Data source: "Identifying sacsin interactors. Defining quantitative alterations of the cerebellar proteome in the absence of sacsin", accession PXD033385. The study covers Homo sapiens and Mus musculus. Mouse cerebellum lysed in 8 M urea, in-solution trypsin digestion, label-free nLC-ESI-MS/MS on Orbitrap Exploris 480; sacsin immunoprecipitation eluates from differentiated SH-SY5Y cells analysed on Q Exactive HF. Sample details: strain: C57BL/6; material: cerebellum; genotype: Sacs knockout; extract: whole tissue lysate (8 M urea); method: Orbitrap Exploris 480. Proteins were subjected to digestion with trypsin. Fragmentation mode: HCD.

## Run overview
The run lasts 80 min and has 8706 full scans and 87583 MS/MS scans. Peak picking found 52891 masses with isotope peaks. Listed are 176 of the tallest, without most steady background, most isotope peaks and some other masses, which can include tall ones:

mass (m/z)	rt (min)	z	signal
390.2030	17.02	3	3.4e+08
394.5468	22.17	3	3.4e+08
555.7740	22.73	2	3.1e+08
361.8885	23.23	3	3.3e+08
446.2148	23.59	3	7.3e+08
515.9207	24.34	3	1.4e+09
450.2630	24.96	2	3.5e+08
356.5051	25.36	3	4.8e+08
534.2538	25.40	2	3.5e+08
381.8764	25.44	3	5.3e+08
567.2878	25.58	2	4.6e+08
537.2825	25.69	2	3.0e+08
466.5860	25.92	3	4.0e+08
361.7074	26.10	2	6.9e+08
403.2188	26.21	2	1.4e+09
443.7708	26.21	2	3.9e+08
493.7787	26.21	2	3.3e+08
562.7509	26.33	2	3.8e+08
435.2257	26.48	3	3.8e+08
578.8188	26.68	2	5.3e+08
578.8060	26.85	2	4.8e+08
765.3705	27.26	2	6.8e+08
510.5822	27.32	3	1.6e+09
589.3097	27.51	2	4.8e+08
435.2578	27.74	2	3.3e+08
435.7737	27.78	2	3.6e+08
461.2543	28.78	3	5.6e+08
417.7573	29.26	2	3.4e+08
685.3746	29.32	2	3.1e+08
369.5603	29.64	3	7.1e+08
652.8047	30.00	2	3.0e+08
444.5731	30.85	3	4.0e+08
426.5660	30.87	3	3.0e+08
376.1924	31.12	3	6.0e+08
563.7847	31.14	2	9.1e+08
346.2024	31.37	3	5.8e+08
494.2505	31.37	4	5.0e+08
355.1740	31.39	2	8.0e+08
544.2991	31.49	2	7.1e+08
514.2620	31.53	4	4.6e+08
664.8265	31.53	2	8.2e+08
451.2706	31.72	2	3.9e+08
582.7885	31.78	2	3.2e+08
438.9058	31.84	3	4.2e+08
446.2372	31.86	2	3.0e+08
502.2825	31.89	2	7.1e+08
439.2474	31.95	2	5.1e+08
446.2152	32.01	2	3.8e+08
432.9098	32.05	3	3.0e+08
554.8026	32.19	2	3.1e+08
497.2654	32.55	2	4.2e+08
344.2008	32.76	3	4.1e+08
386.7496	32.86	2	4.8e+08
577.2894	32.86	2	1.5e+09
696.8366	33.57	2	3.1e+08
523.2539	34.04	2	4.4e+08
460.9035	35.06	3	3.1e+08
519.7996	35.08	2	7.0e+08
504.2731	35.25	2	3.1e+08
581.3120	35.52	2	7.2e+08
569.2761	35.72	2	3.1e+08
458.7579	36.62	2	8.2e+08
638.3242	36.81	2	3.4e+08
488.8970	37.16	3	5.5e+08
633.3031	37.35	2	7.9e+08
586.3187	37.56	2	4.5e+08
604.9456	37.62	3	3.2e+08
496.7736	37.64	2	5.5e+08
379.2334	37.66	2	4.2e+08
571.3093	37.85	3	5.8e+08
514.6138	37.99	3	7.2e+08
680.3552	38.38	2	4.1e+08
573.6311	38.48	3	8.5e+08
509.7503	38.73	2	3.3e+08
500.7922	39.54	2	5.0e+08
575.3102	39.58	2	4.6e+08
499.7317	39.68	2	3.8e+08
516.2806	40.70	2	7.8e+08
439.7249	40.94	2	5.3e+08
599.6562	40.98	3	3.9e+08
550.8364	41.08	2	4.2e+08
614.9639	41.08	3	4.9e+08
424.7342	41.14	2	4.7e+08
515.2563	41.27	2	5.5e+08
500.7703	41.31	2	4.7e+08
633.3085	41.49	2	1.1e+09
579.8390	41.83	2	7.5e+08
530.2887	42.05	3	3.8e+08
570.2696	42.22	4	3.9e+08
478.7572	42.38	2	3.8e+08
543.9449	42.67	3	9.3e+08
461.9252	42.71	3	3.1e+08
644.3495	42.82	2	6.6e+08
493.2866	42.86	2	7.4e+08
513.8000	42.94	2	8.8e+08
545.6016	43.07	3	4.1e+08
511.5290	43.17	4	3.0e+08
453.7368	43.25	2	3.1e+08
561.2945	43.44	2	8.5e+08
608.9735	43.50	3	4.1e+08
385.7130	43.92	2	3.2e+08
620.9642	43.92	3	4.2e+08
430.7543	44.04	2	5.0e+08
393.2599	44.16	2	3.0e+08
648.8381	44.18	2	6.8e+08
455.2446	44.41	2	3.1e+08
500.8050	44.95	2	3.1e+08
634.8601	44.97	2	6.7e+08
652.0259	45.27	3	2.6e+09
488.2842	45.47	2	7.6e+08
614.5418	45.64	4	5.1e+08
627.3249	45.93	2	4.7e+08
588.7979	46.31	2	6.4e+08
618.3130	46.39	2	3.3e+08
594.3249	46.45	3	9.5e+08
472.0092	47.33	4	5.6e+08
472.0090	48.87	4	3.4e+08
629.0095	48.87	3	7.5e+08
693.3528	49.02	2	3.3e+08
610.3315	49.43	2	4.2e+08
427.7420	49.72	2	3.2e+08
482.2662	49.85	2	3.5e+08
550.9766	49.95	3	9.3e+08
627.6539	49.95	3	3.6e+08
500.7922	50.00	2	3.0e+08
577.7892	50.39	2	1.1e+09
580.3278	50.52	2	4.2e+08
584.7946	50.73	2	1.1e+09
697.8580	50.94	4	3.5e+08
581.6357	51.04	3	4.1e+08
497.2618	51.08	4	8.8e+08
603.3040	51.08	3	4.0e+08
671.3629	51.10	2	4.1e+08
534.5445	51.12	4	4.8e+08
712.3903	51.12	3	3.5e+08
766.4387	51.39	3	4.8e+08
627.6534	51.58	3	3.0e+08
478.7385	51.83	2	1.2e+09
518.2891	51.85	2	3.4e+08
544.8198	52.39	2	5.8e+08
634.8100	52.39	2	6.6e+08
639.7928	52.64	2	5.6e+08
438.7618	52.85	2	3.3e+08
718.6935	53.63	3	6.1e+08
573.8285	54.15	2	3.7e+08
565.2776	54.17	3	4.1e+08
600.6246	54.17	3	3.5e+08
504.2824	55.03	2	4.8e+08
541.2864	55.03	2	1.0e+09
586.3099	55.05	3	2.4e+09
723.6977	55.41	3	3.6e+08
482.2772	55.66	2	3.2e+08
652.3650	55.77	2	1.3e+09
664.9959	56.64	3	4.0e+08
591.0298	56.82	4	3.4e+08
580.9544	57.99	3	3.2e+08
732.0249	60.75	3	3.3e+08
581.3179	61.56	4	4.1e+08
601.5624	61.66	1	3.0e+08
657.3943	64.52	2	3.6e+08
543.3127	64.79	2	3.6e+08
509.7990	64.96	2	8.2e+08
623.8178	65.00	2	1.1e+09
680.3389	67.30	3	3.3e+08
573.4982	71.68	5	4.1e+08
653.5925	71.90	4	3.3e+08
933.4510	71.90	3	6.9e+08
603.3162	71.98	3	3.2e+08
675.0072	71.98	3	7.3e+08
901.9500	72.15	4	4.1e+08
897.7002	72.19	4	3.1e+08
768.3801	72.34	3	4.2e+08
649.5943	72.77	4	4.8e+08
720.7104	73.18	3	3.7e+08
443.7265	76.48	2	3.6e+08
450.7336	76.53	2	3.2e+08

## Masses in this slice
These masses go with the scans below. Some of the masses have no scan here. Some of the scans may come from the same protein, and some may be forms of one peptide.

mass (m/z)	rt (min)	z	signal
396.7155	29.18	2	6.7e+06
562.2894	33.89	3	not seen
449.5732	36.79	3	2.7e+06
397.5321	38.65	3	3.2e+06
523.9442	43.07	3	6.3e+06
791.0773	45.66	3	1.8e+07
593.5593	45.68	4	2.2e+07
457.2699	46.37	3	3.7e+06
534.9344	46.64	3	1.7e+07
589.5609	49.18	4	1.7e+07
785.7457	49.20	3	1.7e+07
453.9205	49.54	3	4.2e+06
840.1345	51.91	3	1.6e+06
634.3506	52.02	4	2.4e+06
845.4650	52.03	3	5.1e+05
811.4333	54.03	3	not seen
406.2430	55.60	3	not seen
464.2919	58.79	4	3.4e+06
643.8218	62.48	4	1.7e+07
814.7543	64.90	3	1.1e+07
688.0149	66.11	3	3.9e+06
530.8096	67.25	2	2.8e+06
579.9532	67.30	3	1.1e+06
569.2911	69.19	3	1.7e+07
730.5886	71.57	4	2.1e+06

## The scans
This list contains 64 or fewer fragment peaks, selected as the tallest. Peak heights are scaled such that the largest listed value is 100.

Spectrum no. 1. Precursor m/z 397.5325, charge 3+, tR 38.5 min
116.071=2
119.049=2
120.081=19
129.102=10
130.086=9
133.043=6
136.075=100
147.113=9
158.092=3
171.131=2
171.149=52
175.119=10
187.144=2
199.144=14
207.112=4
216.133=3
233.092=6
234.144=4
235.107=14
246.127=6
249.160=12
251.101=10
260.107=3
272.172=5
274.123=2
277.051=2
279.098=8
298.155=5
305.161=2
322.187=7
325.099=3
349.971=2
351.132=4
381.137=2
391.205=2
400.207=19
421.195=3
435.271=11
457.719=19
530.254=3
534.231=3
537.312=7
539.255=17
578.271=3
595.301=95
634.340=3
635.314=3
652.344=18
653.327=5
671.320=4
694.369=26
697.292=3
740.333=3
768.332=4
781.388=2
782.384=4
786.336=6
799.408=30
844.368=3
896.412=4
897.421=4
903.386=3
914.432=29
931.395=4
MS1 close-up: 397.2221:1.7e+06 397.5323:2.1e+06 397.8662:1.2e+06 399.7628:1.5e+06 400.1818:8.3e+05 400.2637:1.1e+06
Marked peaks: [(147.113, "y(1) +K"), (234.144, "y(2) +S"), (537.312, "y(4) +RF"), (652.344, "y(5) +D"), (799.408, "y(6) +F"), (400.207, "y(6)(2+)"), (914.432, "y(7) +D"), (457.719, "y(7)(2+)"), (539.255, "b(4)"), (129.102, "y(1)-H2O"), (130.086, "y(1)-NH3"), (216.133, "y(2)-H2O"), (635.314, "y(5)-NH3"), (781.388, "y(6)-H2O"), (782.384, "y(6)-NH3"), (391.205, "y(6)-H2O(2+)"), (249.160, "a(2)"), (207.112, "internal-FS-CO"), (235.107, "internal-FS"), (251.101, "internal-YD-CO"), (279.098, "internal-YD"), (534.231, "internal-DFDR"), (120.081, "imm F"), (136.075, "imm Y")]
ID: IYDFDRFSK [confident]
From: Synaptotagmin-2 (Syt2, P46097)

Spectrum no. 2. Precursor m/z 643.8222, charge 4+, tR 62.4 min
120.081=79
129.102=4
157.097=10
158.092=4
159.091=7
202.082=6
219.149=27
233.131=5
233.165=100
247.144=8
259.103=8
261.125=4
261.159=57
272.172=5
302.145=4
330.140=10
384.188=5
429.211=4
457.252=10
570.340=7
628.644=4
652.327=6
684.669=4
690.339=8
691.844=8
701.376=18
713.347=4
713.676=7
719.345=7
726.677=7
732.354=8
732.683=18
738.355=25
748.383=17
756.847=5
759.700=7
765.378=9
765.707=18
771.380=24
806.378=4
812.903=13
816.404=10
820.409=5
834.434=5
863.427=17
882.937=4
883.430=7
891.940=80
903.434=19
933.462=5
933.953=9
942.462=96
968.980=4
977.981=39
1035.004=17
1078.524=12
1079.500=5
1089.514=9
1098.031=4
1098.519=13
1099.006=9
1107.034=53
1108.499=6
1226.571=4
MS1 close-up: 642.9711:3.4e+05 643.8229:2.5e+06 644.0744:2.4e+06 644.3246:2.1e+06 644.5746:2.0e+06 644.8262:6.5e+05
Marked peaks: [(272.172, "y(2) +PR"), (457.252, "y(4) +AN"), (570.340, "y(5) +L"), (701.376, "y(6) +M"), (816.404, "y(7) +D"), (903.434, "y(8) +S"), (1089.514, "y(9) +W"), (1226.571, "y(10) +H"), (691.844, "y(11)(2+) +R"), (748.383, "y(12)(2+) +L"), (812.903, "y(13)(2+) +E"), (863.427, "y(14)(2+) +T"), (891.940, "y(15)(2+) +G"), (942.462, "y(16)(2+) +T"), (628.644, "y(16)(3+)"), (977.981, "y(17)(2+) +A"), (652.327, "y(17)(3+)"), (1035.004, "y(18)(2+) +N"), (690.339, "y(18)(3+)"), (1078.524, "y(19)(2+) +S"), (719.345, "y(19)(3+)"), (1107.034, "y(20)(2+) +G"), (738.355, "y(20)(3+)"), (771.380, "y(21)(3+) +V"), (820.409, "y(22)(3+) +F"), (261.159, "b(2) +IF"), (158.092, "y(1)-NH3"), (882.937, "y(15)-H2O(2+)"), (883.430, "y(15)-NH3(2+)"), (933.462, "y(16)-H2O(2+)"), (933.953, "y(16)-NH3(2+)"), (968.980, "y(17)-H2O(2+)"), (1098.031, "y(20)-H2O(2+)"), (1098.519, "y(20)-NH3(2+)"), (233.165, "a(2)"), (129.102, "internal-VG-CO"), (157.097, "internal-VG"), (202.082, "internal-SN"), (219.149, "internal-FV-CO"), (247.144, "internal-FV"), (259.103, "internal-GSN"), (330.140, "internal-GSNA"), (120.081, "imm F"), (159.091, "imm W")]
ID: IFVGSNATGTELRHWSDMLANPR [confident]
From: Synaptotagmin-2 (Syt2, P46097)

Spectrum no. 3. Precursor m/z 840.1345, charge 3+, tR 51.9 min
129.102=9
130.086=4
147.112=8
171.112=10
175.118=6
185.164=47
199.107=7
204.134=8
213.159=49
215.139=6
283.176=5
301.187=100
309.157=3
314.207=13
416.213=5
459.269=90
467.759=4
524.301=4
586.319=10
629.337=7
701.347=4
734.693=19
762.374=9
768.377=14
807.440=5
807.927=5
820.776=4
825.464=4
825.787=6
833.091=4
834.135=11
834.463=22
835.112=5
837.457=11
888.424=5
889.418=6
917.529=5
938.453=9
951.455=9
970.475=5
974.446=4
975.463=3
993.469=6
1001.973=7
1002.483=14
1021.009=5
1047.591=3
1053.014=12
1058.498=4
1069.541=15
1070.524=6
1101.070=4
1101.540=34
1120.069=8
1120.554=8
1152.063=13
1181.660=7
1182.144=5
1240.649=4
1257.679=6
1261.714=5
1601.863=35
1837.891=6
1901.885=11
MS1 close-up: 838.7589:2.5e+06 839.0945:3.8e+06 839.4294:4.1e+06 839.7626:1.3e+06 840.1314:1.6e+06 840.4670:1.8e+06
Marked peaks: [(175.118, "y(1) +R"), (917.529, "y(8)"), (459.269, "y(8)(2+)"), (1257.679, "y(11) +PQD"), (629.337, "y(11)(2+)"), (1181.660, "y(22)(2+)"), (837.457, "b(8)"), (467.759, "b(9)(2+) +P"), (1047.591, "b(10) +L"), (524.301, "b(10)(2+)"), (1261.714, "b(12) +LT"), (1601.863, "b(15) +PQD"), (1240.649, "y(11)-NH3"), (834.135, "parent-H2O(3+)"), (834.463, "parent-NH3(3+)")]
ID: RPGTLSPQPLLTPQDPAALSFRR [fairly confident]
From: Purkinje cell protein 2 (Pcp2, P12660)
Probable co-eluting peptide: VLTPTQVM(+15.99)NRPSSISWDGLDPGK (3+), giving y(1) 147.112, y(2) 204.134, b(2) 213.159, y(3) 301.187, b(3) 314.207, y(4) 416.213, y(6) 586.319, y(7) 701.347

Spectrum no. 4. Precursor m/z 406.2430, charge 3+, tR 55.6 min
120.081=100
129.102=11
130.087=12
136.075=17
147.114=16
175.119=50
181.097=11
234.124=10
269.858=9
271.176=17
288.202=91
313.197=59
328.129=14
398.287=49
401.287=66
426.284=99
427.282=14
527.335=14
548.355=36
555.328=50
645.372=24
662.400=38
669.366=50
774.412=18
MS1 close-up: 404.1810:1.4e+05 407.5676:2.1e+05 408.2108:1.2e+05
Marked peaks: [(175.119, "y(1) +R"), (288.202, "y(2) +L"), (401.287, "y(3) +L"), (548.355, "y(4) +F"), (662.400, "y(5) +N"), (313.197, "b(3) +RVG"), (426.284, "b(4) +L"), (555.328, "b(5) +E"), (669.366, "b(6) +N"), (271.176, "y(2)-NH3"), (645.372, "y(5)-NH3"), (774.412, "y(6)-NH3"), (120.081, "b(2)-NH3(2+)"), (398.287, "a(4)")]
ID: RVGLENFLLR [confident]
From: Sorting nexin-4 (Snx4, Q91YJ2)

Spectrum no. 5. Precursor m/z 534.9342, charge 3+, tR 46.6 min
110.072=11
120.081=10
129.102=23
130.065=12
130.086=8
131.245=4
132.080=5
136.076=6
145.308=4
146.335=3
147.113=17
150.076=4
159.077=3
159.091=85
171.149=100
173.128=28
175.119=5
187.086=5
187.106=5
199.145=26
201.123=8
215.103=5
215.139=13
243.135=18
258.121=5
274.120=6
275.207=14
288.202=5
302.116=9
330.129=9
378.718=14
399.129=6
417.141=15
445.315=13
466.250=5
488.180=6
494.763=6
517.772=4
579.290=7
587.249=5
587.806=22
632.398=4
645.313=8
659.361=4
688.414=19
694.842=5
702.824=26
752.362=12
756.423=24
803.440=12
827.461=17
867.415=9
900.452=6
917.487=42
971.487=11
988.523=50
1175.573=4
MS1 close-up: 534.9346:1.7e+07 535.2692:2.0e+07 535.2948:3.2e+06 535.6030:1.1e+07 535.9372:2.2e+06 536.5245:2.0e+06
Marked peaks: [(147.113, "y(1) +K"), (275.207, "y(2) +K"), (445.315, "y(4) +GL"), (688.414, "y(6) +GW"), (803.440, "y(7) +D"), (917.487, "y(8) +N"), (988.523, "y(9) +A"), (494.763, "y(9)(2+)"), (587.806, "y(10)(2+) +W"), (645.313, "y(11)(2+) +D"), (702.824, "y(12)(2+) +D"), (752.362, "y(13)(2+) +V"), (199.145, "b(2) +VV"), (129.102, "y(1)-H2O"), (130.086, "y(1)-NH3"), (900.452, "y(8)-NH3"), (971.487, "y(9)-NH3"), (579.290, "y(10)-NH3(2+)"), (171.149, "a(2)"), (187.106, "internal-VD-CO"), (215.103, "internal-VD"), (274.120, "internal-DW-CO"), (302.116, "internal-DW"), (330.129, "internal-VDD"), (417.141, "internal-DDW"), (488.180, "internal-DDWA"), (159.091, "imm W")]
ID: VVDDWANDGWGLKK [confident]
From: Calnexin (Canx, P35564)

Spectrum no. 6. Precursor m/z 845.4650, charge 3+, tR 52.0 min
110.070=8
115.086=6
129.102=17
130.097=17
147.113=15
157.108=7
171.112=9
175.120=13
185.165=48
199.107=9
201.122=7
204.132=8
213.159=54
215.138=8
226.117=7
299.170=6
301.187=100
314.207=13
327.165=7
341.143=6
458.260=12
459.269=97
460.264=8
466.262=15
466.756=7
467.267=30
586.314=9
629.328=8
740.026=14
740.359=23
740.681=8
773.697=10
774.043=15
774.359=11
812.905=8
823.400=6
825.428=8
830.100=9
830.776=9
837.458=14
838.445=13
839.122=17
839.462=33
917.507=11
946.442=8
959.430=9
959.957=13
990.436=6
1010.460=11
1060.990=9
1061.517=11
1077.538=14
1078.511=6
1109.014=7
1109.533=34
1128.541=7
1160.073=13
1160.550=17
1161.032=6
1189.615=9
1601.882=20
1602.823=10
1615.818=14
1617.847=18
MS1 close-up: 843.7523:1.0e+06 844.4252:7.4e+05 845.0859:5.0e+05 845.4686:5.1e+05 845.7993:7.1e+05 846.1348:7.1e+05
Marked peaks: [(175.120, "y(1) +R"), (459.269, "y(8)(2+)"), (629.328, "y(11)(2+) +PQD"), (837.458, "b(8)"), (1617.847, "b(15)"), (157.108, "y(1)-H2O"), (466.756, "b(9)-H2O(2+)"), (839.462, "parent-H2O(3+)")]
ID: RPGTLSPQP(+15.99)LLTPQDPAALSFRR [doubtful] / RP(+15.99)GTLSPQPLLTPQDPAALSFRR [doubtful] / RPGTLSPQPLLTP(+15.99)QDPAALSFRR [doubtful]
From: Purkinje cell protein 2 (Pcp2, P12660), if the peptide is right

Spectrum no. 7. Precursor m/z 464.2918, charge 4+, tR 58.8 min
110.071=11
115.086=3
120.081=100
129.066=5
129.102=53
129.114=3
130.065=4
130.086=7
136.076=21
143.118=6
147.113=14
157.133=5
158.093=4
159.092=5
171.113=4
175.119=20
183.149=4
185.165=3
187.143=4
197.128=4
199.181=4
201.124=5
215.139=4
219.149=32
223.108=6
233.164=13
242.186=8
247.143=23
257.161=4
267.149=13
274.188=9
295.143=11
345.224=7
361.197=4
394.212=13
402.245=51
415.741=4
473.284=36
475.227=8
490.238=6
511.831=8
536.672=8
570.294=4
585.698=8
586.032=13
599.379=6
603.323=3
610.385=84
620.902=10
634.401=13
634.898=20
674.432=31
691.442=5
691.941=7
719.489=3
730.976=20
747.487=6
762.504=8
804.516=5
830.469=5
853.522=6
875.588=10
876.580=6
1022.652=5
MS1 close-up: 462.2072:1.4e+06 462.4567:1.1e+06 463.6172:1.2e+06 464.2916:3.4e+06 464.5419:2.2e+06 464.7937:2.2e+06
Marked peaks: [(175.119, "y(1) +R"), (274.188, "y(2) +V"), (345.224, "y(3) +A"), (402.245, "y(4) +G"), (473.284, "y(5) +A"), (853.522, "y(9)"), (610.385, "y(12)(2+) +PLR"), (674.432, "y(13)(2+) +K"), (730.976, "y(14)(2+) +L"), (804.516, "y(15)(2+) +F"), (536.672, "y(15)(3+)"), (585.698, "y(16)(3+) +F"), (247.143, "b(2) +VF"), (394.212, "b(3) +F"), (599.379, "b(10)(2+)"), (634.898, "b(11)(2+) +A"), (691.442, "b(12)(2+) +L"), (158.093, "y(1)-NH3"), (257.161, "y(2)-NH3"), (219.149, "a(2)"), (129.066, "internal-AG"), (143.118, "internal-VA-CO"), (171.113, "internal-VA"), (197.128, "internal-PV"), (242.186, "internal-LK"), (267.149, "internal-FF-CO"), (295.143, "internal-FF"), (634.401, "internal-PLRPVA"), (120.081, "imm F"), (129.114, "imm R"), (586.032, "y(16)(3+) isotope"), (691.941, "b(12)(2+) isotope")]
ID: VFFLKPLRPVALAGAVR [confident]
From: Hyaluronan and proteoglycan link protein 4 (Hapln4, Q80WM4)

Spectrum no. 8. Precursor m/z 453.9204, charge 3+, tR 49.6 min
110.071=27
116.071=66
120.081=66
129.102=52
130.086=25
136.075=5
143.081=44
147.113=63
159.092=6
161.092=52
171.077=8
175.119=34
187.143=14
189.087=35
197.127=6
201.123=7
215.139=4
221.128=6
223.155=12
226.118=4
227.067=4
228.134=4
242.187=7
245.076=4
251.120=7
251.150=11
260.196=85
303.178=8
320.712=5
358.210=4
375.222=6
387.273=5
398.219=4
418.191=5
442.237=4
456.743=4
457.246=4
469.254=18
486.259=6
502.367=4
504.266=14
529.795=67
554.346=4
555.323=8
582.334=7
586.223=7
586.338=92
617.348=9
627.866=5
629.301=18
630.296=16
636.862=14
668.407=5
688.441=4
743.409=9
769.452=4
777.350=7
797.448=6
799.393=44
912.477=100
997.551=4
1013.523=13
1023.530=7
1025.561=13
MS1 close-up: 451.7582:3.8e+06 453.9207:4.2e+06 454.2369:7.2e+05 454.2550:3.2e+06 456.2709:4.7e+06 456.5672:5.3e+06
Marked peaks: [(147.113, "y(1) +K"), (260.196, "y(2) +L"), (375.222, "y(3) +D"), (504.266, "y(4) +E"), (617.348, "y(5) +I"), (529.795, "y(9)(2+)"), (586.338, "y(10)(2+) +I"), (636.862, "y(11)(2+) +T"), (189.087, "b(2) +ST"), (743.409, "b(7)"), (129.102, "y(1)-H2O"), (130.086, "y(1)-NH3"), (242.187, "y(2)-H2O"), (486.259, "y(4)-H2O"), (171.077, "b(2)-H2O"), (161.092, "a(2)"), (187.143, "internal-TI-CO"), (197.127, "internal-TI-H2O"), (215.139, "internal-TI"), (227.067, "internal-ED-H2O"), (245.076, "internal-ED"), (442.237, "internal-IGRD")]
ID: STIGRDLIEDLK [confident]
From: Annexin A4 (Anxa4, P97429)

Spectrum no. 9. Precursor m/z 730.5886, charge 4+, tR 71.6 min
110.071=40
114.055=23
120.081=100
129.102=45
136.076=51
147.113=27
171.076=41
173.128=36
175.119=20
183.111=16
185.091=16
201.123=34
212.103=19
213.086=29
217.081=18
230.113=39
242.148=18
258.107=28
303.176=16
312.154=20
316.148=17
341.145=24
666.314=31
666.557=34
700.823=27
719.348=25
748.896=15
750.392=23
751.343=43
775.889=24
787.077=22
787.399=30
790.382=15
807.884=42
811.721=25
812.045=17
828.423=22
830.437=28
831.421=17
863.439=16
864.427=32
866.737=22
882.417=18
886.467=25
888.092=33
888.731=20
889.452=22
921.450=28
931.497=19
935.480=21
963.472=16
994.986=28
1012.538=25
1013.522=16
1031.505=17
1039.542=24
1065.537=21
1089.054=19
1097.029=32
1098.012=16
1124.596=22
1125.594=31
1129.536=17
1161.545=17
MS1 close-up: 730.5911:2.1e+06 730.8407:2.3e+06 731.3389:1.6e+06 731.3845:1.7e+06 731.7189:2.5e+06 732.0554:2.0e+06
Marked peaks: [(175.119, "y(1) +R"), (303.176, "y(2) +Q"), (700.823, "y(11)(2+)"), (751.343, "y(12)(2+) +T"), (807.884, "y(13)(2+) +L"), (864.427, "y(14)(2+) +L"), (921.450, "y(15)(2+) +N"), (994.986, "y(16)(2+) +F"), (1097.029, "y(18)(2+) +GF"), (1161.545, "y(19)(2+) +E"), (666.314, "y(22)(4+) +PDQ"), (114.055, "b(1) +(+42.01)-A"), (171.076, "b(2) +G"), (258.107, "b(3) +S"), (719.348, "y(12)-CH4SO(2+)"), (775.889, "y(13)-CH4SO(2+)"), (889.452, "y(15)-CH4SO(2+)"), (1098.012, "b(20)-NH3(2+)"), (230.113, "a(3)"), (341.145, "internal-PDQ"), (110.071, "imm H"), (120.081, "imm F")]
ID: (+42.01)-AGSPDQEGFFNLLTHVQGDRM(+15.99)EEQR [confident]
From: Purkinje cell protein 2 (Pcp2, P12660)

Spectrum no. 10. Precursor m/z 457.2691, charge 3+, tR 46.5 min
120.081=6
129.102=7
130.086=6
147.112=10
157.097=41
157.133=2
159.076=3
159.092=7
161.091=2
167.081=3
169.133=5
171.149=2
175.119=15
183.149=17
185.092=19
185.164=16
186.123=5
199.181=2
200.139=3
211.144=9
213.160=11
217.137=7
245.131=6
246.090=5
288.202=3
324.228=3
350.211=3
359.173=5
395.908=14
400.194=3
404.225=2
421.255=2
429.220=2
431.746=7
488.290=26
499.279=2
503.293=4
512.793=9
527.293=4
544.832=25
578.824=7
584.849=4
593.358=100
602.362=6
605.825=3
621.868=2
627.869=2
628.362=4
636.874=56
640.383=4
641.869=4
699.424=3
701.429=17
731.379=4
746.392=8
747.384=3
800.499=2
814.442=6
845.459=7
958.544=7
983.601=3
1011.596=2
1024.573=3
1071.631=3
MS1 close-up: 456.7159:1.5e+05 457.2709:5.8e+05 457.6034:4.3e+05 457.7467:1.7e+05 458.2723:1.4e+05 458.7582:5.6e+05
Marked peaks: [(175.119, "y(1) +R"), (421.255, "y(3) +FV"), (431.746, "y(7)(2+)"), (488.290, "y(8)(2+) +L"), (544.832, "y(9)(2+) +L"), (593.358, "y(10)(2+) +P"), (395.908, "y(10)(3+)"), (636.874, "y(11)(2+) +S"), (185.092, "b(2) +PS"), (404.225, "y(3)-NH3"), (746.392, "y(6)-NH3"), (845.459, "y(7)-NH3"), (958.544, "y(8)-NH3"), (1071.631, "y(9)-NH3"), (584.849, "y(10)-NH3(2+)"), (627.869, "y(11)-H2O(2+)"), (628.362, "y(11)-NH3(2+)"), (167.081, "b(2)-H2O"), (157.097, "a(2)"), (183.149, "internal-PL-CO"), (185.164, "internal-LV-CO"), (211.144, "internal-PL"), (213.160, "internal-LV"), (324.228, "internal-PLL"), (120.081, "imm F")]
ID: PSPLLVGREFVR [confident]
From: Ras GTPase-activating protein-binding protein 2 (G3bp2, P97379) (or a close relative)

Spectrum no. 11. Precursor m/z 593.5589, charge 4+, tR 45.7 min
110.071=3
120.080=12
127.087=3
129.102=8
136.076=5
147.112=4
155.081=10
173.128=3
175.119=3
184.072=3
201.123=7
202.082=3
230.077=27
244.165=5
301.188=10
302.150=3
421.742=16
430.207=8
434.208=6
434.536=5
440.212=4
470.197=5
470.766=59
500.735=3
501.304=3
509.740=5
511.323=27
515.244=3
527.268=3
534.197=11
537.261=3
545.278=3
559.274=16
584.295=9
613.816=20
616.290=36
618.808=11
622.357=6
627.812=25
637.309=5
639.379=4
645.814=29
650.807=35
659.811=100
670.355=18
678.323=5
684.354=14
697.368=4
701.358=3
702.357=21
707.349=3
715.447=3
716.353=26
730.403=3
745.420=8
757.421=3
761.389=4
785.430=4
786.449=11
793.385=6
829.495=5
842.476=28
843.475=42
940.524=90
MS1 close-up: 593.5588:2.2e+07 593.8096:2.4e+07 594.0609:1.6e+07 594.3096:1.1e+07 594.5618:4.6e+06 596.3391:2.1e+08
Marked peaks: [(147.112, "y(1) +K"), (244.165, "y(2) +P"), (301.188, "y(3) +G"), (511.323, "y(5) +PI"), (639.379, "y(6) +Q"), (786.449, "y(7) +F"), (843.475, "y(8) +G"), (940.524, "y(9) +P"), (470.766, "y(9)(2+)"), (534.197, "b(4)"), (509.740, "b(8)(2+)"), (559.274, "b(9)(2+) +V"), (616.290, "b(10)(2+) +N"), (659.811, "b(11)(2+) +S"), (440.212, "b(11)(3+)"), (716.353, "b(12)(2+) +L"), (793.385, "b(14)(2+) +PG"), (129.102, "y(1)-H2O"), (622.357, "y(6)-NH3"), (470.197, "b(4)-CH4SO"), (500.735, "b(8)-H2O(2+)"), (650.807, "b(11)-H2O(2+)"), (707.349, "b(12)-H2O(2+)"), (127.087, "internal-PG-CO"), (155.081, "internal-PG"), (173.128, "internal-VT-CO"), (184.072, "internal-NS-H2O"), (201.123, "internal-VT"), (202.082, "internal-NS"), (302.150, "internal-PGF"), (430.207, "internal-PGFQ"), (120.080, "imm F")]
ID: RM(+15.99)DDQRVTVNSLPGFQPIGPK [confident]
From: Purkinje cell protein 2 (Pcp2, P12660)

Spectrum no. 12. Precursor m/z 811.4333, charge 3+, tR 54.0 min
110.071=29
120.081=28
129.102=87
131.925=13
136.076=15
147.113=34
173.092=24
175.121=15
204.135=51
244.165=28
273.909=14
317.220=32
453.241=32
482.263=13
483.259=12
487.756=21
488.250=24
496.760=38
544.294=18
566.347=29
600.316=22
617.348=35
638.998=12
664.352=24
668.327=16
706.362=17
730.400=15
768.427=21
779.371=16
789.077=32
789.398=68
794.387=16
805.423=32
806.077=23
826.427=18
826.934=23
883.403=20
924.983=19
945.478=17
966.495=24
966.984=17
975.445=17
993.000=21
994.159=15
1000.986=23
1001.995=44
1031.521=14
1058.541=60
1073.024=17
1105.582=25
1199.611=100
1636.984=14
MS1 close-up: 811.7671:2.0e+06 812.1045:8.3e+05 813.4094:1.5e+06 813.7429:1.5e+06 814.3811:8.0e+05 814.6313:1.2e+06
Marked peaks: [(147.113, "y(1) +K"), (204.135, "y(2) +G"), (317.220, "y(3) +L"), (1199.611, "y(11)"), (600.316, "y(11)(2+)"), (664.352, "y(12)(2+) +K"), (566.347, "b(5)"), (768.427, "b(6) +W(+15.99)"), (453.241, "b(7)(2+) +H"), (496.760, "b(8)(2+) +S"), (1105.582, "b(9) +L"), (617.348, "b(10)(2+) +K"), (730.400, "b(12)(2+) +PE"), (966.495, "b(16)(2+)"), (1001.995, "b(17)(2+) +A"), (1058.541, "b(18)(2+) +L"), (129.102, "y(1)-H2O"), (924.983, "y(16)-H2O(2+)"), (175.121, "b(3)-H2O(2+)"), (487.756, "b(8)-H2O(2+)"), (488.250, "b(8)-NH3(2+)"), (544.294, "b(9)-H2O(2+)"), (993.000, "b(17)-H2O(2+)"), (805.423, "parent-H2O(3+)"), (110.071, "imm H")]
ID: RPIAQW(+15.99)HSLKPEEEVDALLGK [leaning]
From: Synaptotagmin-2 (Syt2, P46097), if the peptide is right

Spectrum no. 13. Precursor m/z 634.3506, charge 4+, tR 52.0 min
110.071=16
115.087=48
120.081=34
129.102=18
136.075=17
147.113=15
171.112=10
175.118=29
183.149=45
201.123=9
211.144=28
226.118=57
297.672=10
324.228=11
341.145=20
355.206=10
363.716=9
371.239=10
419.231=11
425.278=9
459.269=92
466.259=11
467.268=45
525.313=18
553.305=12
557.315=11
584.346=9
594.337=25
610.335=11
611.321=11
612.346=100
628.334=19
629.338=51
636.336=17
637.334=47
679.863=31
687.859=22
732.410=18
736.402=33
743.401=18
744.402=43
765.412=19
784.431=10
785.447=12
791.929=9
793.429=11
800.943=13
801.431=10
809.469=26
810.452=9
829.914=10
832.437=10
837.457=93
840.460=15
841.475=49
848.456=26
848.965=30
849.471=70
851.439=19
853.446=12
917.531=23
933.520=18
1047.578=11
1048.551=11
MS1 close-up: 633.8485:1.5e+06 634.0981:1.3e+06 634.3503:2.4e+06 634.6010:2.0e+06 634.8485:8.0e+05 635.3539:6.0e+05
Relative to scan 3, this peptide measures about 15.99 Da heavier. Shared peaks include scan 3's b(8), b(10) and y(1). Shifted by that mass, divided by the ion's charge: that scan's y(8) to 933.520, y(8)(2+) to 467.268, y(11)(2+) to 637.334.
Marked peaks: [(175.118, "y(1) +R"), (933.520, "y(8)"), (467.268, "y(8)(2+)"), (1048.551, "y(9) +D"), (637.334, "y(11)(2+) +PQ"), (687.859, "y(12)(2+) +T"), (744.402, "y(13)(2+) +L"), (800.943, "y(14)(2+) +L"), (849.471, "y(15)(2+) +P"), (793.429, "y(22)(3+)"), (525.313, "b(5)"), (612.346, "b(6) +S"), (355.206, "b(7)(2+) +P"), (837.457, "b(8) +Q"), (419.231, "b(8)(2+)"), (1047.578, "b(10) +PL"), (801.431, "b(15)(2+)"), (732.410, "y(6)-NH3"), (628.334, "y(11)-H2O(2+)"), (791.929, "y(14)-H2O(2+)"), (840.460, "y(15)-H2O(2+)"), (594.337, "b(6)-H2O"), (297.672, "b(6)-H2O(2+)"), (848.965, "b(16)-H2O(2+)"), (584.346, "a(6)"), (183.149, "internal-PL-CO"), (201.123, "internal-LS"), (211.144, "internal-PL"), (226.118, "internal-PQ"), (324.228, "internal-PLL"), (341.145, "internal-PQD"), (425.278, "internal-PLLT"), (120.081, "imm F")]
ID: RPGTLSPQPLLTPQDP(+15.99)AALSFRR [tentative] / RPGTLSPQPLLTP(+15.99)QDPAALSFRR [doubtful]
From: Purkinje cell protein 2 (Pcp2, P12660), if the peptide is right

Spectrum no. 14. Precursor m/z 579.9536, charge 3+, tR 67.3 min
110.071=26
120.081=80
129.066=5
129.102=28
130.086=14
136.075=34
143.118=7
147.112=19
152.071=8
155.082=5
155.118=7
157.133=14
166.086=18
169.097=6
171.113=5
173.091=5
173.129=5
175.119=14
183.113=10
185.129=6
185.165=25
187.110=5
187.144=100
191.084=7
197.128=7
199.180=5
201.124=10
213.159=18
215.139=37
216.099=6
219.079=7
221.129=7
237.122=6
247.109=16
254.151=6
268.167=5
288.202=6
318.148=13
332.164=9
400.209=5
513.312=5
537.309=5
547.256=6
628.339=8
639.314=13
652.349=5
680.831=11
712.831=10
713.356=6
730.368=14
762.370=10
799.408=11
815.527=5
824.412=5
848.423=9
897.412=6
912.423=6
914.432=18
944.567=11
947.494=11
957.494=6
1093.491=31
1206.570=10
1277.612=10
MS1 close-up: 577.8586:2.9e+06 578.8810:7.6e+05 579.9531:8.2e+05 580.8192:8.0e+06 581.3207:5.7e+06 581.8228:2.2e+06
Compared with scan 1, the neutral mass is about 547.26 Da heavier. Shared peaks include that scan's y(1), y(4), y(5), y(6), y(6)(2+) and y(7).
Marked peaks: [(147.112, "y(1) +K"), (537.309, "y(4) +RFS"), (652.349, "y(5) +D"), (799.408, "y(6) +F"), (400.209, "y(6)(2+)"), (914.432, "y(7) +D"), (712.831, "y(11)(2+)"), (762.370, "y(12)(2+) +V"), (215.139, "b(2) +TL"), (824.412, "b(7)"), (129.102, "y(1)-H2O"), (130.086, "y(1)-NH3"), (897.412, "y(7)-NH3"), (197.128, "b(2)-H2O"), (187.144, "a(2)"), (157.133, "internal-AI-CO"), (185.129, "internal-AI"), (185.165, "internal-LV-CO"), (213.159, "internal-LV"), (120.081, "imm F"), (136.075, "imm Y")]
ID: TLVM(+31.99)AIYDFDRFSK [fairly confident]
From: Synaptotagmin-2 (Syt2, P46097)

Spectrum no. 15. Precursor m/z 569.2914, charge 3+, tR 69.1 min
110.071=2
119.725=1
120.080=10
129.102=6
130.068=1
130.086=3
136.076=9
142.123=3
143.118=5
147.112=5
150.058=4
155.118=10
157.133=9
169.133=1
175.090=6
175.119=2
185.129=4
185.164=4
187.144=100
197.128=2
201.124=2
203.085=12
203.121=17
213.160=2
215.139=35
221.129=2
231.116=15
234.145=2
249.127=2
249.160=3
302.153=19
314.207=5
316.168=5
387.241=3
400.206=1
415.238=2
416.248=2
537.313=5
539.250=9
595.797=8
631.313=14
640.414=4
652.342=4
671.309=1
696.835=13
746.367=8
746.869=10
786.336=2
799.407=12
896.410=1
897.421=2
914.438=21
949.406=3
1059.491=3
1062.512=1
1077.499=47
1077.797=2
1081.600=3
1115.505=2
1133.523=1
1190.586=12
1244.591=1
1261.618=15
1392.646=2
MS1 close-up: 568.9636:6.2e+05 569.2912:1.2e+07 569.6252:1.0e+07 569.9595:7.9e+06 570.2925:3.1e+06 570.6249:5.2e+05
Relative to scan 14, this peptide measures about 31.99 Da lighter. The peaks in common include that scan's b(2), y(1), y(4), y(5), y(6), y(6)(2+) and y(7). Moved by the same mass, divided by the ion's charge: that scan's y(11)(2+) to 696.835, y(12)(2+) to 746.367.
Marked peaks: [(147.112, "y(1) +K"), (234.145, "y(2) +S"), (537.313, "y(4) +RF"), (652.342, "y(5) +D"), (799.407, "y(6) +F"), (400.206, "y(6)(2+)"), (914.438, "y(7) +D"), (1077.499, "y(8) +Y"), (539.250, "y(8)(2+)"), (1190.586, "y(9) +I"), (595.797, "y(9)(2+)"), (1261.618, "y(10) +A"), (631.313, "y(10)(2+)"), (1392.646, "y(11) +M"), (696.835, "y(11)(2+)"), (746.367, "y(12)(2+) +V"), (215.139, "b(2) +TL"), (314.207, "b(3) +V"), (129.102, "y(1)-H2O"), (130.086, "y(1)-NH3"), (1059.491, "y(8)-H2O"), (1244.591, "y(10)-NH3"), (197.128, "b(2)-H2O"), (187.144, "a(2)"), (157.133, "internal-AI-CO"), (175.090, "internal-MA-CO"), (185.129, "internal-AI"), (185.164, "internal-LV-CO"), (203.085, "internal-MA"), (203.121, "internal-VM-CO"), (213.160, "internal-LV"), (231.116, "internal-VM"), (302.153, "internal-VMA"), (316.168, "internal-MAI"), (415.238, "internal-LVMA"), (120.080, "imm F"), (136.076, "imm Y"), (746.869, "y(12)(2+) isotope")]
ID: TLVMAIYDFDRFSK [confident]
From: Synaptotagmin-2 (Syt2, P46097)

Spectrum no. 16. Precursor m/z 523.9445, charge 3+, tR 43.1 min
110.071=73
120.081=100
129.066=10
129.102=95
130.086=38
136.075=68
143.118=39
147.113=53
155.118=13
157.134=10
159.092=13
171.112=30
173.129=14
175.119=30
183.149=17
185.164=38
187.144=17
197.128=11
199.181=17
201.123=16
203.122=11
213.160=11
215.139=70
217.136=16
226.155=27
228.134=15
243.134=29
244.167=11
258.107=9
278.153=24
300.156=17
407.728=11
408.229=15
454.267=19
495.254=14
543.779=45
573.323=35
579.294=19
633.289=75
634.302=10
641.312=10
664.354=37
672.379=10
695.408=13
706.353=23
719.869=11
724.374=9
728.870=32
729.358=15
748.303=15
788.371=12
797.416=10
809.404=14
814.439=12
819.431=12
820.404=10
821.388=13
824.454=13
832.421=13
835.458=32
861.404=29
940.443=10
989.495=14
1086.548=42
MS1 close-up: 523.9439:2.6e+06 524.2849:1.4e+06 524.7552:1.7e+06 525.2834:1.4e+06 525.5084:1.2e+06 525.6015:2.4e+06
Marked peaks: [(147.113, "y(1) +K"), (278.153, "y(2) +M"), (633.289, "y(5) +PEE"), (861.404, "y(7) +LD"), (989.495, "y(8) +K"), (495.254, "y(8)(2+)"), (1086.548, "y(9) +P"), (543.779, "y(9)(2+)"), (579.294, "y(10)(2+) +A"), (664.354, "y(12)(2+) +GL"), (728.870, "y(13)(2+) +E"), (243.134, "b(2) +IE"), (300.156, "b(3) +G"), (129.102, "y(1)-H2O"), (130.086, "y(1)-NH3"), (719.869, "y(13)-H2O(2+)"), (573.323, "b(11)-H2O(2+)"), (215.139, "a(2)"), (454.267, "internal-PKLD")]
ID: IEGLAPKLDPEEMK [confident]
From: Mitochondrial import receptor subunit TOM5 homolog (Tomm5, B1AXP6)

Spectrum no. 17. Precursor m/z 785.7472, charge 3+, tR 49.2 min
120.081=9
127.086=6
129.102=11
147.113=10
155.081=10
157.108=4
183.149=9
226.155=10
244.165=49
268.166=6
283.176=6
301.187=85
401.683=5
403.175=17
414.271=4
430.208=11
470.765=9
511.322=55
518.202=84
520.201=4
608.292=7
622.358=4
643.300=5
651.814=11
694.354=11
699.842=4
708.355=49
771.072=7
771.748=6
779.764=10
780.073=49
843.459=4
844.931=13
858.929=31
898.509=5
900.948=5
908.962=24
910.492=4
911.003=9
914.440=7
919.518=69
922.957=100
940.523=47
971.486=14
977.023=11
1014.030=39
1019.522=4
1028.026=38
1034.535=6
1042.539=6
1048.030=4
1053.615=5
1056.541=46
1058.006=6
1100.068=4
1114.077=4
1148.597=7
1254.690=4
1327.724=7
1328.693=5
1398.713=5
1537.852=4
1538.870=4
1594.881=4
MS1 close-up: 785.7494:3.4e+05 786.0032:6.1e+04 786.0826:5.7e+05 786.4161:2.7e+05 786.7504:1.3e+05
Compared with scan 11, the neutral mass is about 15.99 Da lighter. Shared peaks include that scan's y(1), y(2), y(3), y(5), y(9) and y(9)(2+). Moved by the same mass, divided by the ion's charge: scan 11's b(4) to 518.202, b(10)(2+) to 608.292, b(11)(2+) to 651.814, b(12)(2+) to 708.355.
Marked peaks: [(147.113, "y(1) +K"), (244.165, "y(2) +P"), (301.187, "y(3) +G"), (414.271, "y(4) +I"), (511.322, "y(5) +P"), (940.523, "y(9)"), (470.765, "y(9)(2+)"), (1053.615, "y(10) +L"), (1254.690, "y(12) +NS"), (919.518, "y(17)(2+)"), (977.023, "y(18)(2+) +D"), (1034.535, "y(19)(2+) +D"), (1100.068, "y(20)(2+) +M"), (403.175, "b(3) +RMD"), (518.202, "b(4) +D"), (401.683, "b(6)(2+) +QR"), (608.292, "b(10)(2+)"), (651.814, "b(11)(2+) +S"), (708.355, "b(12)(2+) +L"), (858.929, "b(15)(2+) +PGF"), (922.957, "b(16)(2+) +Q"), (971.486, "b(17)(2+) +P"), (1028.026, "b(18)(2+) +I"), (1056.541, "b(19)(2+) +G"), (129.102, "y(1)-H2O"), (226.155, "y(2)-H2O"), (283.176, "y(3)-H2O"), (622.358, "y(6)-NH3"), (911.003, "y(17)-NH3(2+)"), (643.300, "b(11)-NH3(2+)"), (699.842, "b(12)-NH3(2+)"), (914.440, "b(16)-NH3(2+)"), (1048.030, "b(19)-NH3(2+)"), (780.073, "parent-NH3(3+)"), (127.086, "internal-PG-CO"), (155.081, "internal-PG"), (268.166, "internal-LPG"), (430.208, "internal-PGFQ"), (120.081, "imm F")]
ID: RMDDQRVTVNSLPGFQPIGPK [confident]
From: Purkinje cell protein 2 (Pcp2, P12660)

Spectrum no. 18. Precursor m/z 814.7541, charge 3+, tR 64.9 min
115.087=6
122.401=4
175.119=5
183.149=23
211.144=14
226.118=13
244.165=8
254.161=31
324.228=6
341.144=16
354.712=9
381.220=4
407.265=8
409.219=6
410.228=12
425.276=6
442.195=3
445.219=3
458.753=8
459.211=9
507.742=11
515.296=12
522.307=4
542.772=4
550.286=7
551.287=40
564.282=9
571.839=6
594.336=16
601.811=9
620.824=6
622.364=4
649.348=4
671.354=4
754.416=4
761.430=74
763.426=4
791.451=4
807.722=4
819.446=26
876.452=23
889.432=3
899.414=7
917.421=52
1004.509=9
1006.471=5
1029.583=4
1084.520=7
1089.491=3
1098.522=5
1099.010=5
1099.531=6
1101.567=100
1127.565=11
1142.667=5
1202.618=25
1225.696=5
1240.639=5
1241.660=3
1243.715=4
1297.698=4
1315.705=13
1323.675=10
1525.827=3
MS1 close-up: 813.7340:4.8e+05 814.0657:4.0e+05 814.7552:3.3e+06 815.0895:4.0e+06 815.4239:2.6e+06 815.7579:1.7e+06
Marked peaks: [(175.119, "y(1) +R"), (409.219, "y(3) +SF"), (522.307, "y(4) +L"), (761.430, "y(7) +PAA"), (381.220, "y(7)(2+)"), (876.452, "y(8) +D"), (1004.509, "y(9) +Q"), (1101.567, "y(10) +P"), (551.287, "y(10)(2+)"), (1202.618, "y(11) +T"), (601.811, "y(11)(2+)"), (1315.705, "y(12) +L"), (1525.827, "y(14) +PL"), (763.426, "y(14)(2+)"), (254.161, "b(2) +RP"), (917.421, "b(8)"), (459.211, "b(8)(2+)"), (507.742, "b(9)(2+) +P"), (1127.565, "b(10) +L"), (564.282, "b(10)(2+)"), (1240.639, "b(11) +L"), (620.824, "b(11)(2+)"), (671.354, "b(12)(2+) +T"), (542.772, "y(10)-NH3(2+)"), (1297.698, "y(12)-H2O"), (649.348, "y(12)-H2O(2+)"), (754.416, "y(14)-H2O(2+)"), (594.336, "b(6)-H3PO4"), (819.446, "b(8)-H3PO4"), (899.414, "b(8)-H2O"), (410.228, "b(8)-H3PO4(2+)"), (458.753, "b(9)-H3PO4(2+)"), (1029.583, "b(10)-H3PO4"), (515.296, "b(10)-H3PO4(2+)"), (1142.667, "b(11)-H3PO4"), (571.839, "b(11)-H3PO4(2+)"), (1243.715, "b(12)-H3PO4"), (1323.675, "b(12)-H2O"), (622.364, "b(12)-H3PO4(2+)"), (889.432, "a(8)"), (183.149, "internal-PL-CO"), (211.144, "internal-PL"), (226.118, "internal-PQ"), (324.228, "internal-PLL"), (341.144, "internal-PQD"), (425.276, "internal-PLLT"), (442.195, "internal-TPQD")]
ID: RPGTLS(+79.97)PQPLLTPQDPAALSFR [fairly confident] / RPGT(+79.97)LSPQPLLTPQDPAALSFR [doubtful]
From: Purkinje cell protein 2 (Pcp2, P12660)

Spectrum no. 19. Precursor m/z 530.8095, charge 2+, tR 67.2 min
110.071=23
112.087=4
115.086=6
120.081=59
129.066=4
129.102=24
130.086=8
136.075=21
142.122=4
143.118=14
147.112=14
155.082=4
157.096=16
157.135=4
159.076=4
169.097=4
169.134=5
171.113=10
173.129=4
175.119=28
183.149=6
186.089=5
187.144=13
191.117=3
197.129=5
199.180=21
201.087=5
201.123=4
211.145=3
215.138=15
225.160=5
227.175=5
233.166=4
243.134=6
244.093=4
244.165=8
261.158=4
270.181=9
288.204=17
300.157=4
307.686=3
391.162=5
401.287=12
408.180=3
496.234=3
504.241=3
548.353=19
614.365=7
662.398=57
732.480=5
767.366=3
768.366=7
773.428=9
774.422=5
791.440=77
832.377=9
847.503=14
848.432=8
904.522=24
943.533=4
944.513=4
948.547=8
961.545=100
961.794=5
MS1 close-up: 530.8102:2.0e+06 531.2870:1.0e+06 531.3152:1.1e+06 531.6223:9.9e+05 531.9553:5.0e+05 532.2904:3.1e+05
Compared with scan 4, this peptide measures about 156.10 Da lighter. Recurring here: that scan's y(1), y(2), y(3), y(4) and y(5). Moved by the same mass: that scan's b(3) to 157.096 (b(2) here), b(4) to 270.181 (b(3) here).
Marked peaks: [(175.119, "y(1) +R"), (288.204, "y(2) +L"), (401.287, "y(3) +L"), (548.353, "y(4) +F"), (662.398, "y(5) +N"), (791.440, "y(6) +E"), (904.522, "y(7) +L"), (961.545, "y(8) +G"), (157.096, "b(2) +VG"), (270.181, "b(3) +L"), (943.533, "y(8)-H2O"), (944.513, "y(8)-NH3"), (496.234, "b(5)-NH3"), (129.102, "a(2)"), (143.118, "internal-GL-CO"), (171.113, "internal-GL"), (199.180, "internal-LL-CO"), (215.138, "internal-LE-CO"), (227.175, "internal-LL"), (233.166, "internal-FL-CO"), (243.134, "internal-LE"), (244.093, "internal-EN"), (261.158, "internal-FL"), (300.157, "internal-GLE"), (391.162, "internal-ENF"), (112.087, "imm R-NH3"), (120.081, "imm F")]
ID: VGLENFLLR [confident]
From: Sorting nexin-4 (Snx4, Q91YJ2)

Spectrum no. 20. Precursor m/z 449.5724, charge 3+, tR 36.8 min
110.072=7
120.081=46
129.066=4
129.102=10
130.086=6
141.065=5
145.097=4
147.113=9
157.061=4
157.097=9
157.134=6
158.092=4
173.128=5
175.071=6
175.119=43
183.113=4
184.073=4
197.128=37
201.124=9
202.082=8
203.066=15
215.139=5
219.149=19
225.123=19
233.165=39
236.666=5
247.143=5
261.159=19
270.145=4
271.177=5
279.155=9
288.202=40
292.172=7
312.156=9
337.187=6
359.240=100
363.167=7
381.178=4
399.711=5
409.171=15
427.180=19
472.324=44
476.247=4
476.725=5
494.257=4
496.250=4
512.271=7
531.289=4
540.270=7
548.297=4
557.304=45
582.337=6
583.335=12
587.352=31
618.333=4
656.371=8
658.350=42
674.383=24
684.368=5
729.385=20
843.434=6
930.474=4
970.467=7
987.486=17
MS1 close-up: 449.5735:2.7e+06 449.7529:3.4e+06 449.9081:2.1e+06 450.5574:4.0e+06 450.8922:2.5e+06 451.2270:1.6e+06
Marked peaks: [(175.119, "y(1) +R"), (288.202, "y(2) +L"), (557.304, "y(5) +GT(-18.01)E"), (279.155, "y(5)(2+)"), (658.350, "y(6) +T"), (729.385, "y(7) +A"), (843.434, "y(8) +N"), (987.486, "y(10) +GS"), (261.159, "b(2) +IF"), (930.474, "b(10)"), (158.092, "y(1)-NH3"), (271.177, "y(2)-NH3"), (540.270, "y(5)-NH3"), (970.467, "y(10)-NH3"), (233.165, "a(2)"), (120.081, "imm F")]
ID: IFVGSNATGT(-18.01)ELR [leaning] / IFVGSNATGTE(-18.01)LR [doubtful]
From: Synaptotagmin-2 (Syt2, P46097)

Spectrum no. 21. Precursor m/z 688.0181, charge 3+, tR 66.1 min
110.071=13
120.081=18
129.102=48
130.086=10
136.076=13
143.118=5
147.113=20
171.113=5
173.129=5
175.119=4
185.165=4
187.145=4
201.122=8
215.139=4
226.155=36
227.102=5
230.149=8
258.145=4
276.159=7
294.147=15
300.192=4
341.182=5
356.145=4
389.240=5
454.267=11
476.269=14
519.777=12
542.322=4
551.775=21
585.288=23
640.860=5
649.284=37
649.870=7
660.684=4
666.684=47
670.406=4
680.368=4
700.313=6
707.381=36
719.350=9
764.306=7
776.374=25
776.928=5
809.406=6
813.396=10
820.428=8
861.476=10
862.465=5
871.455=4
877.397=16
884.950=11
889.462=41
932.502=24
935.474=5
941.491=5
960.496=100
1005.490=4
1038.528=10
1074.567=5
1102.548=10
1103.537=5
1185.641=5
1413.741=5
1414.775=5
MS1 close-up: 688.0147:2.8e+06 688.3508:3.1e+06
Marked peaks: [(147.113, "y(1) +K"), (294.147, "y(2) +M(+15.99)"), (649.284, "y(5) +PEE"), (764.306, "y(6) +D"), (877.397, "y(7) +L"), (1005.490, "y(8) +K"), (1102.548, "y(9) +P"), (551.775, "y(9)(2+)"), (871.455, "y(15)(2+)"), (719.350, "b(5)"), (776.374, "b(6) +G"), (889.462, "b(7) +L"), (960.496, "b(8) +A"), (1185.641, "b(10) +PK"), (649.870, "b(11)(2+) +L"), (1413.741, "b(12) +D"), (707.381, "b(12)(2+)"), (820.428, "b(14)(2+) +PE"), (884.950, "b(15)(2+) +E"), (129.102, "y(1)-H2O"), (130.086, "y(1)-NH3"), (230.149, "y(2)-CH4SO"), (585.288, "y(5)-CH4SO"), (700.313, "y(6)-CH4SO"), (813.396, "y(7)-CH4SO"), (941.491, "y(8)-CH4SO"), (519.777, "y(9)-CH4SO(2+)"), (640.860, "b(11)-H2O(2+)"), (932.502, "a(8)"), (666.684, "parent-CH4SO(3+)"), (143.118, "internal-GL-CO"), (171.113, "internal-GL"), (226.155, "internal-PK"), (227.102, "internal-PE"), (356.145, "internal-PEE"), (454.267, "internal-PKLD"), (120.081, "imm F")]
ID: (+42.01)-MFRIEGLAPKLDPEEM(+15.99)K [confident]
From: Mitochondrial import receptor subunit TOM5 homolog (Tomm5, B1AXP6)

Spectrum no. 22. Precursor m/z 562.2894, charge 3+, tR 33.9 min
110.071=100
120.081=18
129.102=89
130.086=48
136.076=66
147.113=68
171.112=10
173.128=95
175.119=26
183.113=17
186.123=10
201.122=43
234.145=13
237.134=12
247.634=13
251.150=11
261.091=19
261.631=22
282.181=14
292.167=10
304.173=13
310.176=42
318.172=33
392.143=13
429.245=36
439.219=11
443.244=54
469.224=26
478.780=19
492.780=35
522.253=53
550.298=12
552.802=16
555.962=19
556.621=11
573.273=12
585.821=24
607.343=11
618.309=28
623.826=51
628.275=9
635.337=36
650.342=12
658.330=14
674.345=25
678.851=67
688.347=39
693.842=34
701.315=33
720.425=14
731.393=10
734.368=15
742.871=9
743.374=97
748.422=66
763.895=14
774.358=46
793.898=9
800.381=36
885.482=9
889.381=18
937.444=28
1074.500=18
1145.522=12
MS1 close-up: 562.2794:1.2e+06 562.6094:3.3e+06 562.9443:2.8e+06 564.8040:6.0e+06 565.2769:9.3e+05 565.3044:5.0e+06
Marked peaks: [(147.113, "y(1) +K"), (310.176, "y(2) +Y"), (439.219, "y(3) +E"), (701.315, "y(5) +FD"), (800.381, "y(6) +V"), (937.444, "y(7) +H"), (469.224, "y(7)(2+)"), (522.253, "b(4)"), (261.631, "b(4)(2+)"), (635.337, "b(5) +L"), (318.172, "b(5)(2+)"), (748.422, "b(6) +L"), (885.482, "b(7) +H"), (443.244, "b(7)(2+)"), (492.780, "b(8)(2+) +V"), (623.826, "b(10)(2+) +FD"), (688.347, "b(11)(2+) +E"), (129.102, "y(1)-H2O"), (130.086, "y(1)-NH3"), (292.167, "y(2)-H2O"), (618.309, "b(5)-NH3"), (731.393, "b(6)-NH3"), (607.343, "a(5)"), (720.425, "a(6)"), (237.134, "internal-HV"), (251.150, "internal-HL"), (392.143, "internal-FDE"), (110.071, "imm H"), (120.081, "imm F"), (136.076, "imm Y")]
ID: NRNHLLHVFDEYK [confident]
From: Annexin A4 (Anxa4, P97429)

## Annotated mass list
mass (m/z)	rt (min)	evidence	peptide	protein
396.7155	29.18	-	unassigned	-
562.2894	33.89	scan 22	NRNHLLHVFDEYK	Anxa4
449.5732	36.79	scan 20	IFVGSNATGT(-18.01)ELR (site uncertain)	Syt2
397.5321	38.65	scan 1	IYDFDRFSK	Syt2
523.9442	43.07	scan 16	IEGLAPKLDPEEMK	Tomm5
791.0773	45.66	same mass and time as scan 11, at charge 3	RM(+15.99)DDQRVTVNSLPGFQPIGPK	Pcp2
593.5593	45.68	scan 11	RM(+15.99)DDQRVTVNSLPGFQPIGPK	Pcp2
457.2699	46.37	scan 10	PSPLLVGREFVR	G3bp2 (or a close relative)
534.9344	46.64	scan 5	VVDDWANDGWGLKK	Canx
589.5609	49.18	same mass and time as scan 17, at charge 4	RMDDQRVTVNSLPGFQPIGPK	Pcp2
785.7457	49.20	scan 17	RMDDQRVTVNSLPGFQPIGPK	Pcp2
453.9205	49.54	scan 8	STIGRDLIEDLK	Anxa4
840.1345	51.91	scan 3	RPGTLSPQPLLTPQDPAALSFRR	Pcp2
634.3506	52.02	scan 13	RPGTLSPQPLLTPQDP(+15.99)AALSFRR (uncertain)	Pcp2, if the peptide is right
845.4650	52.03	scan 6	RPGTLSPQP(+15.99)LLTPQDPAALSFRR (only a guess)	Pcp2, if the peptide is right
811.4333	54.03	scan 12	RPIAQW(+15.99)HSLKPEEEVDALLGK (uncertain)	Syt2, if the peptide is right
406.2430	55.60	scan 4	RVGLENFLLR	Snx4
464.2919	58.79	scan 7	VFFLKPLRPVALAGAVR	Hapln4
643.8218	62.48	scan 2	IFVGSNATGTELRHWSDMLANPR	Syt2
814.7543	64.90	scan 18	RPGTLS(+79.97)PQPLLTPQDPAALSFR (site uncertain)	Pcp2
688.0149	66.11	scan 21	(+42.01)-MFRIEGLAPKLDPEEM(+15.99)K	Tomm5
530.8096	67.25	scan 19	VGLENFLLR	Snx4
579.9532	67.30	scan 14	TLVM(+31.99)AIYDFDRFSK	Syt2
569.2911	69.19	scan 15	TLVMAIYDFDRFSK	Syt2
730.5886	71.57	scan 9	(+42.01)-AGSPDQEGFFNLLTHVQGDRM(+15.99)EEQR	Pcp2

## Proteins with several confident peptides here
- Scans 1, 2, 14, 15 and 20: 4 peptides of Synaptotagmin-2 (Syt2, P46097). These scans cover residues 224-237 and 377-399 of its 422 residues. Scan 12 may belong here too.
- Scans 3, 9, 11, 17 and 18: 4 peptides of Purkinje cell protein 2 (Pcp2, P12660). These scans cover residues 2-26, 61-81 and 87-109 of its 120 residues. Scans 6 and 13 may belong here too.
- Scans 4 and 19: 2 peptides of Sorting nexin-4 (Snx4, Q91YJ2). These scans cover residues 155-164 of its 450 residues.
- Scans 8 and 22: 2 peptides of Annexin A4 (Anxa4, P97429). These scans cover residues 58-69 and 201-213 of its 319 residues.
- Scans 16 and 21: 2 peptides of Mitochondrial import receptor subunit TOM5 homolog (Tomm5, B1AXP6). These scans cover residues 1-17 of its 51 residues.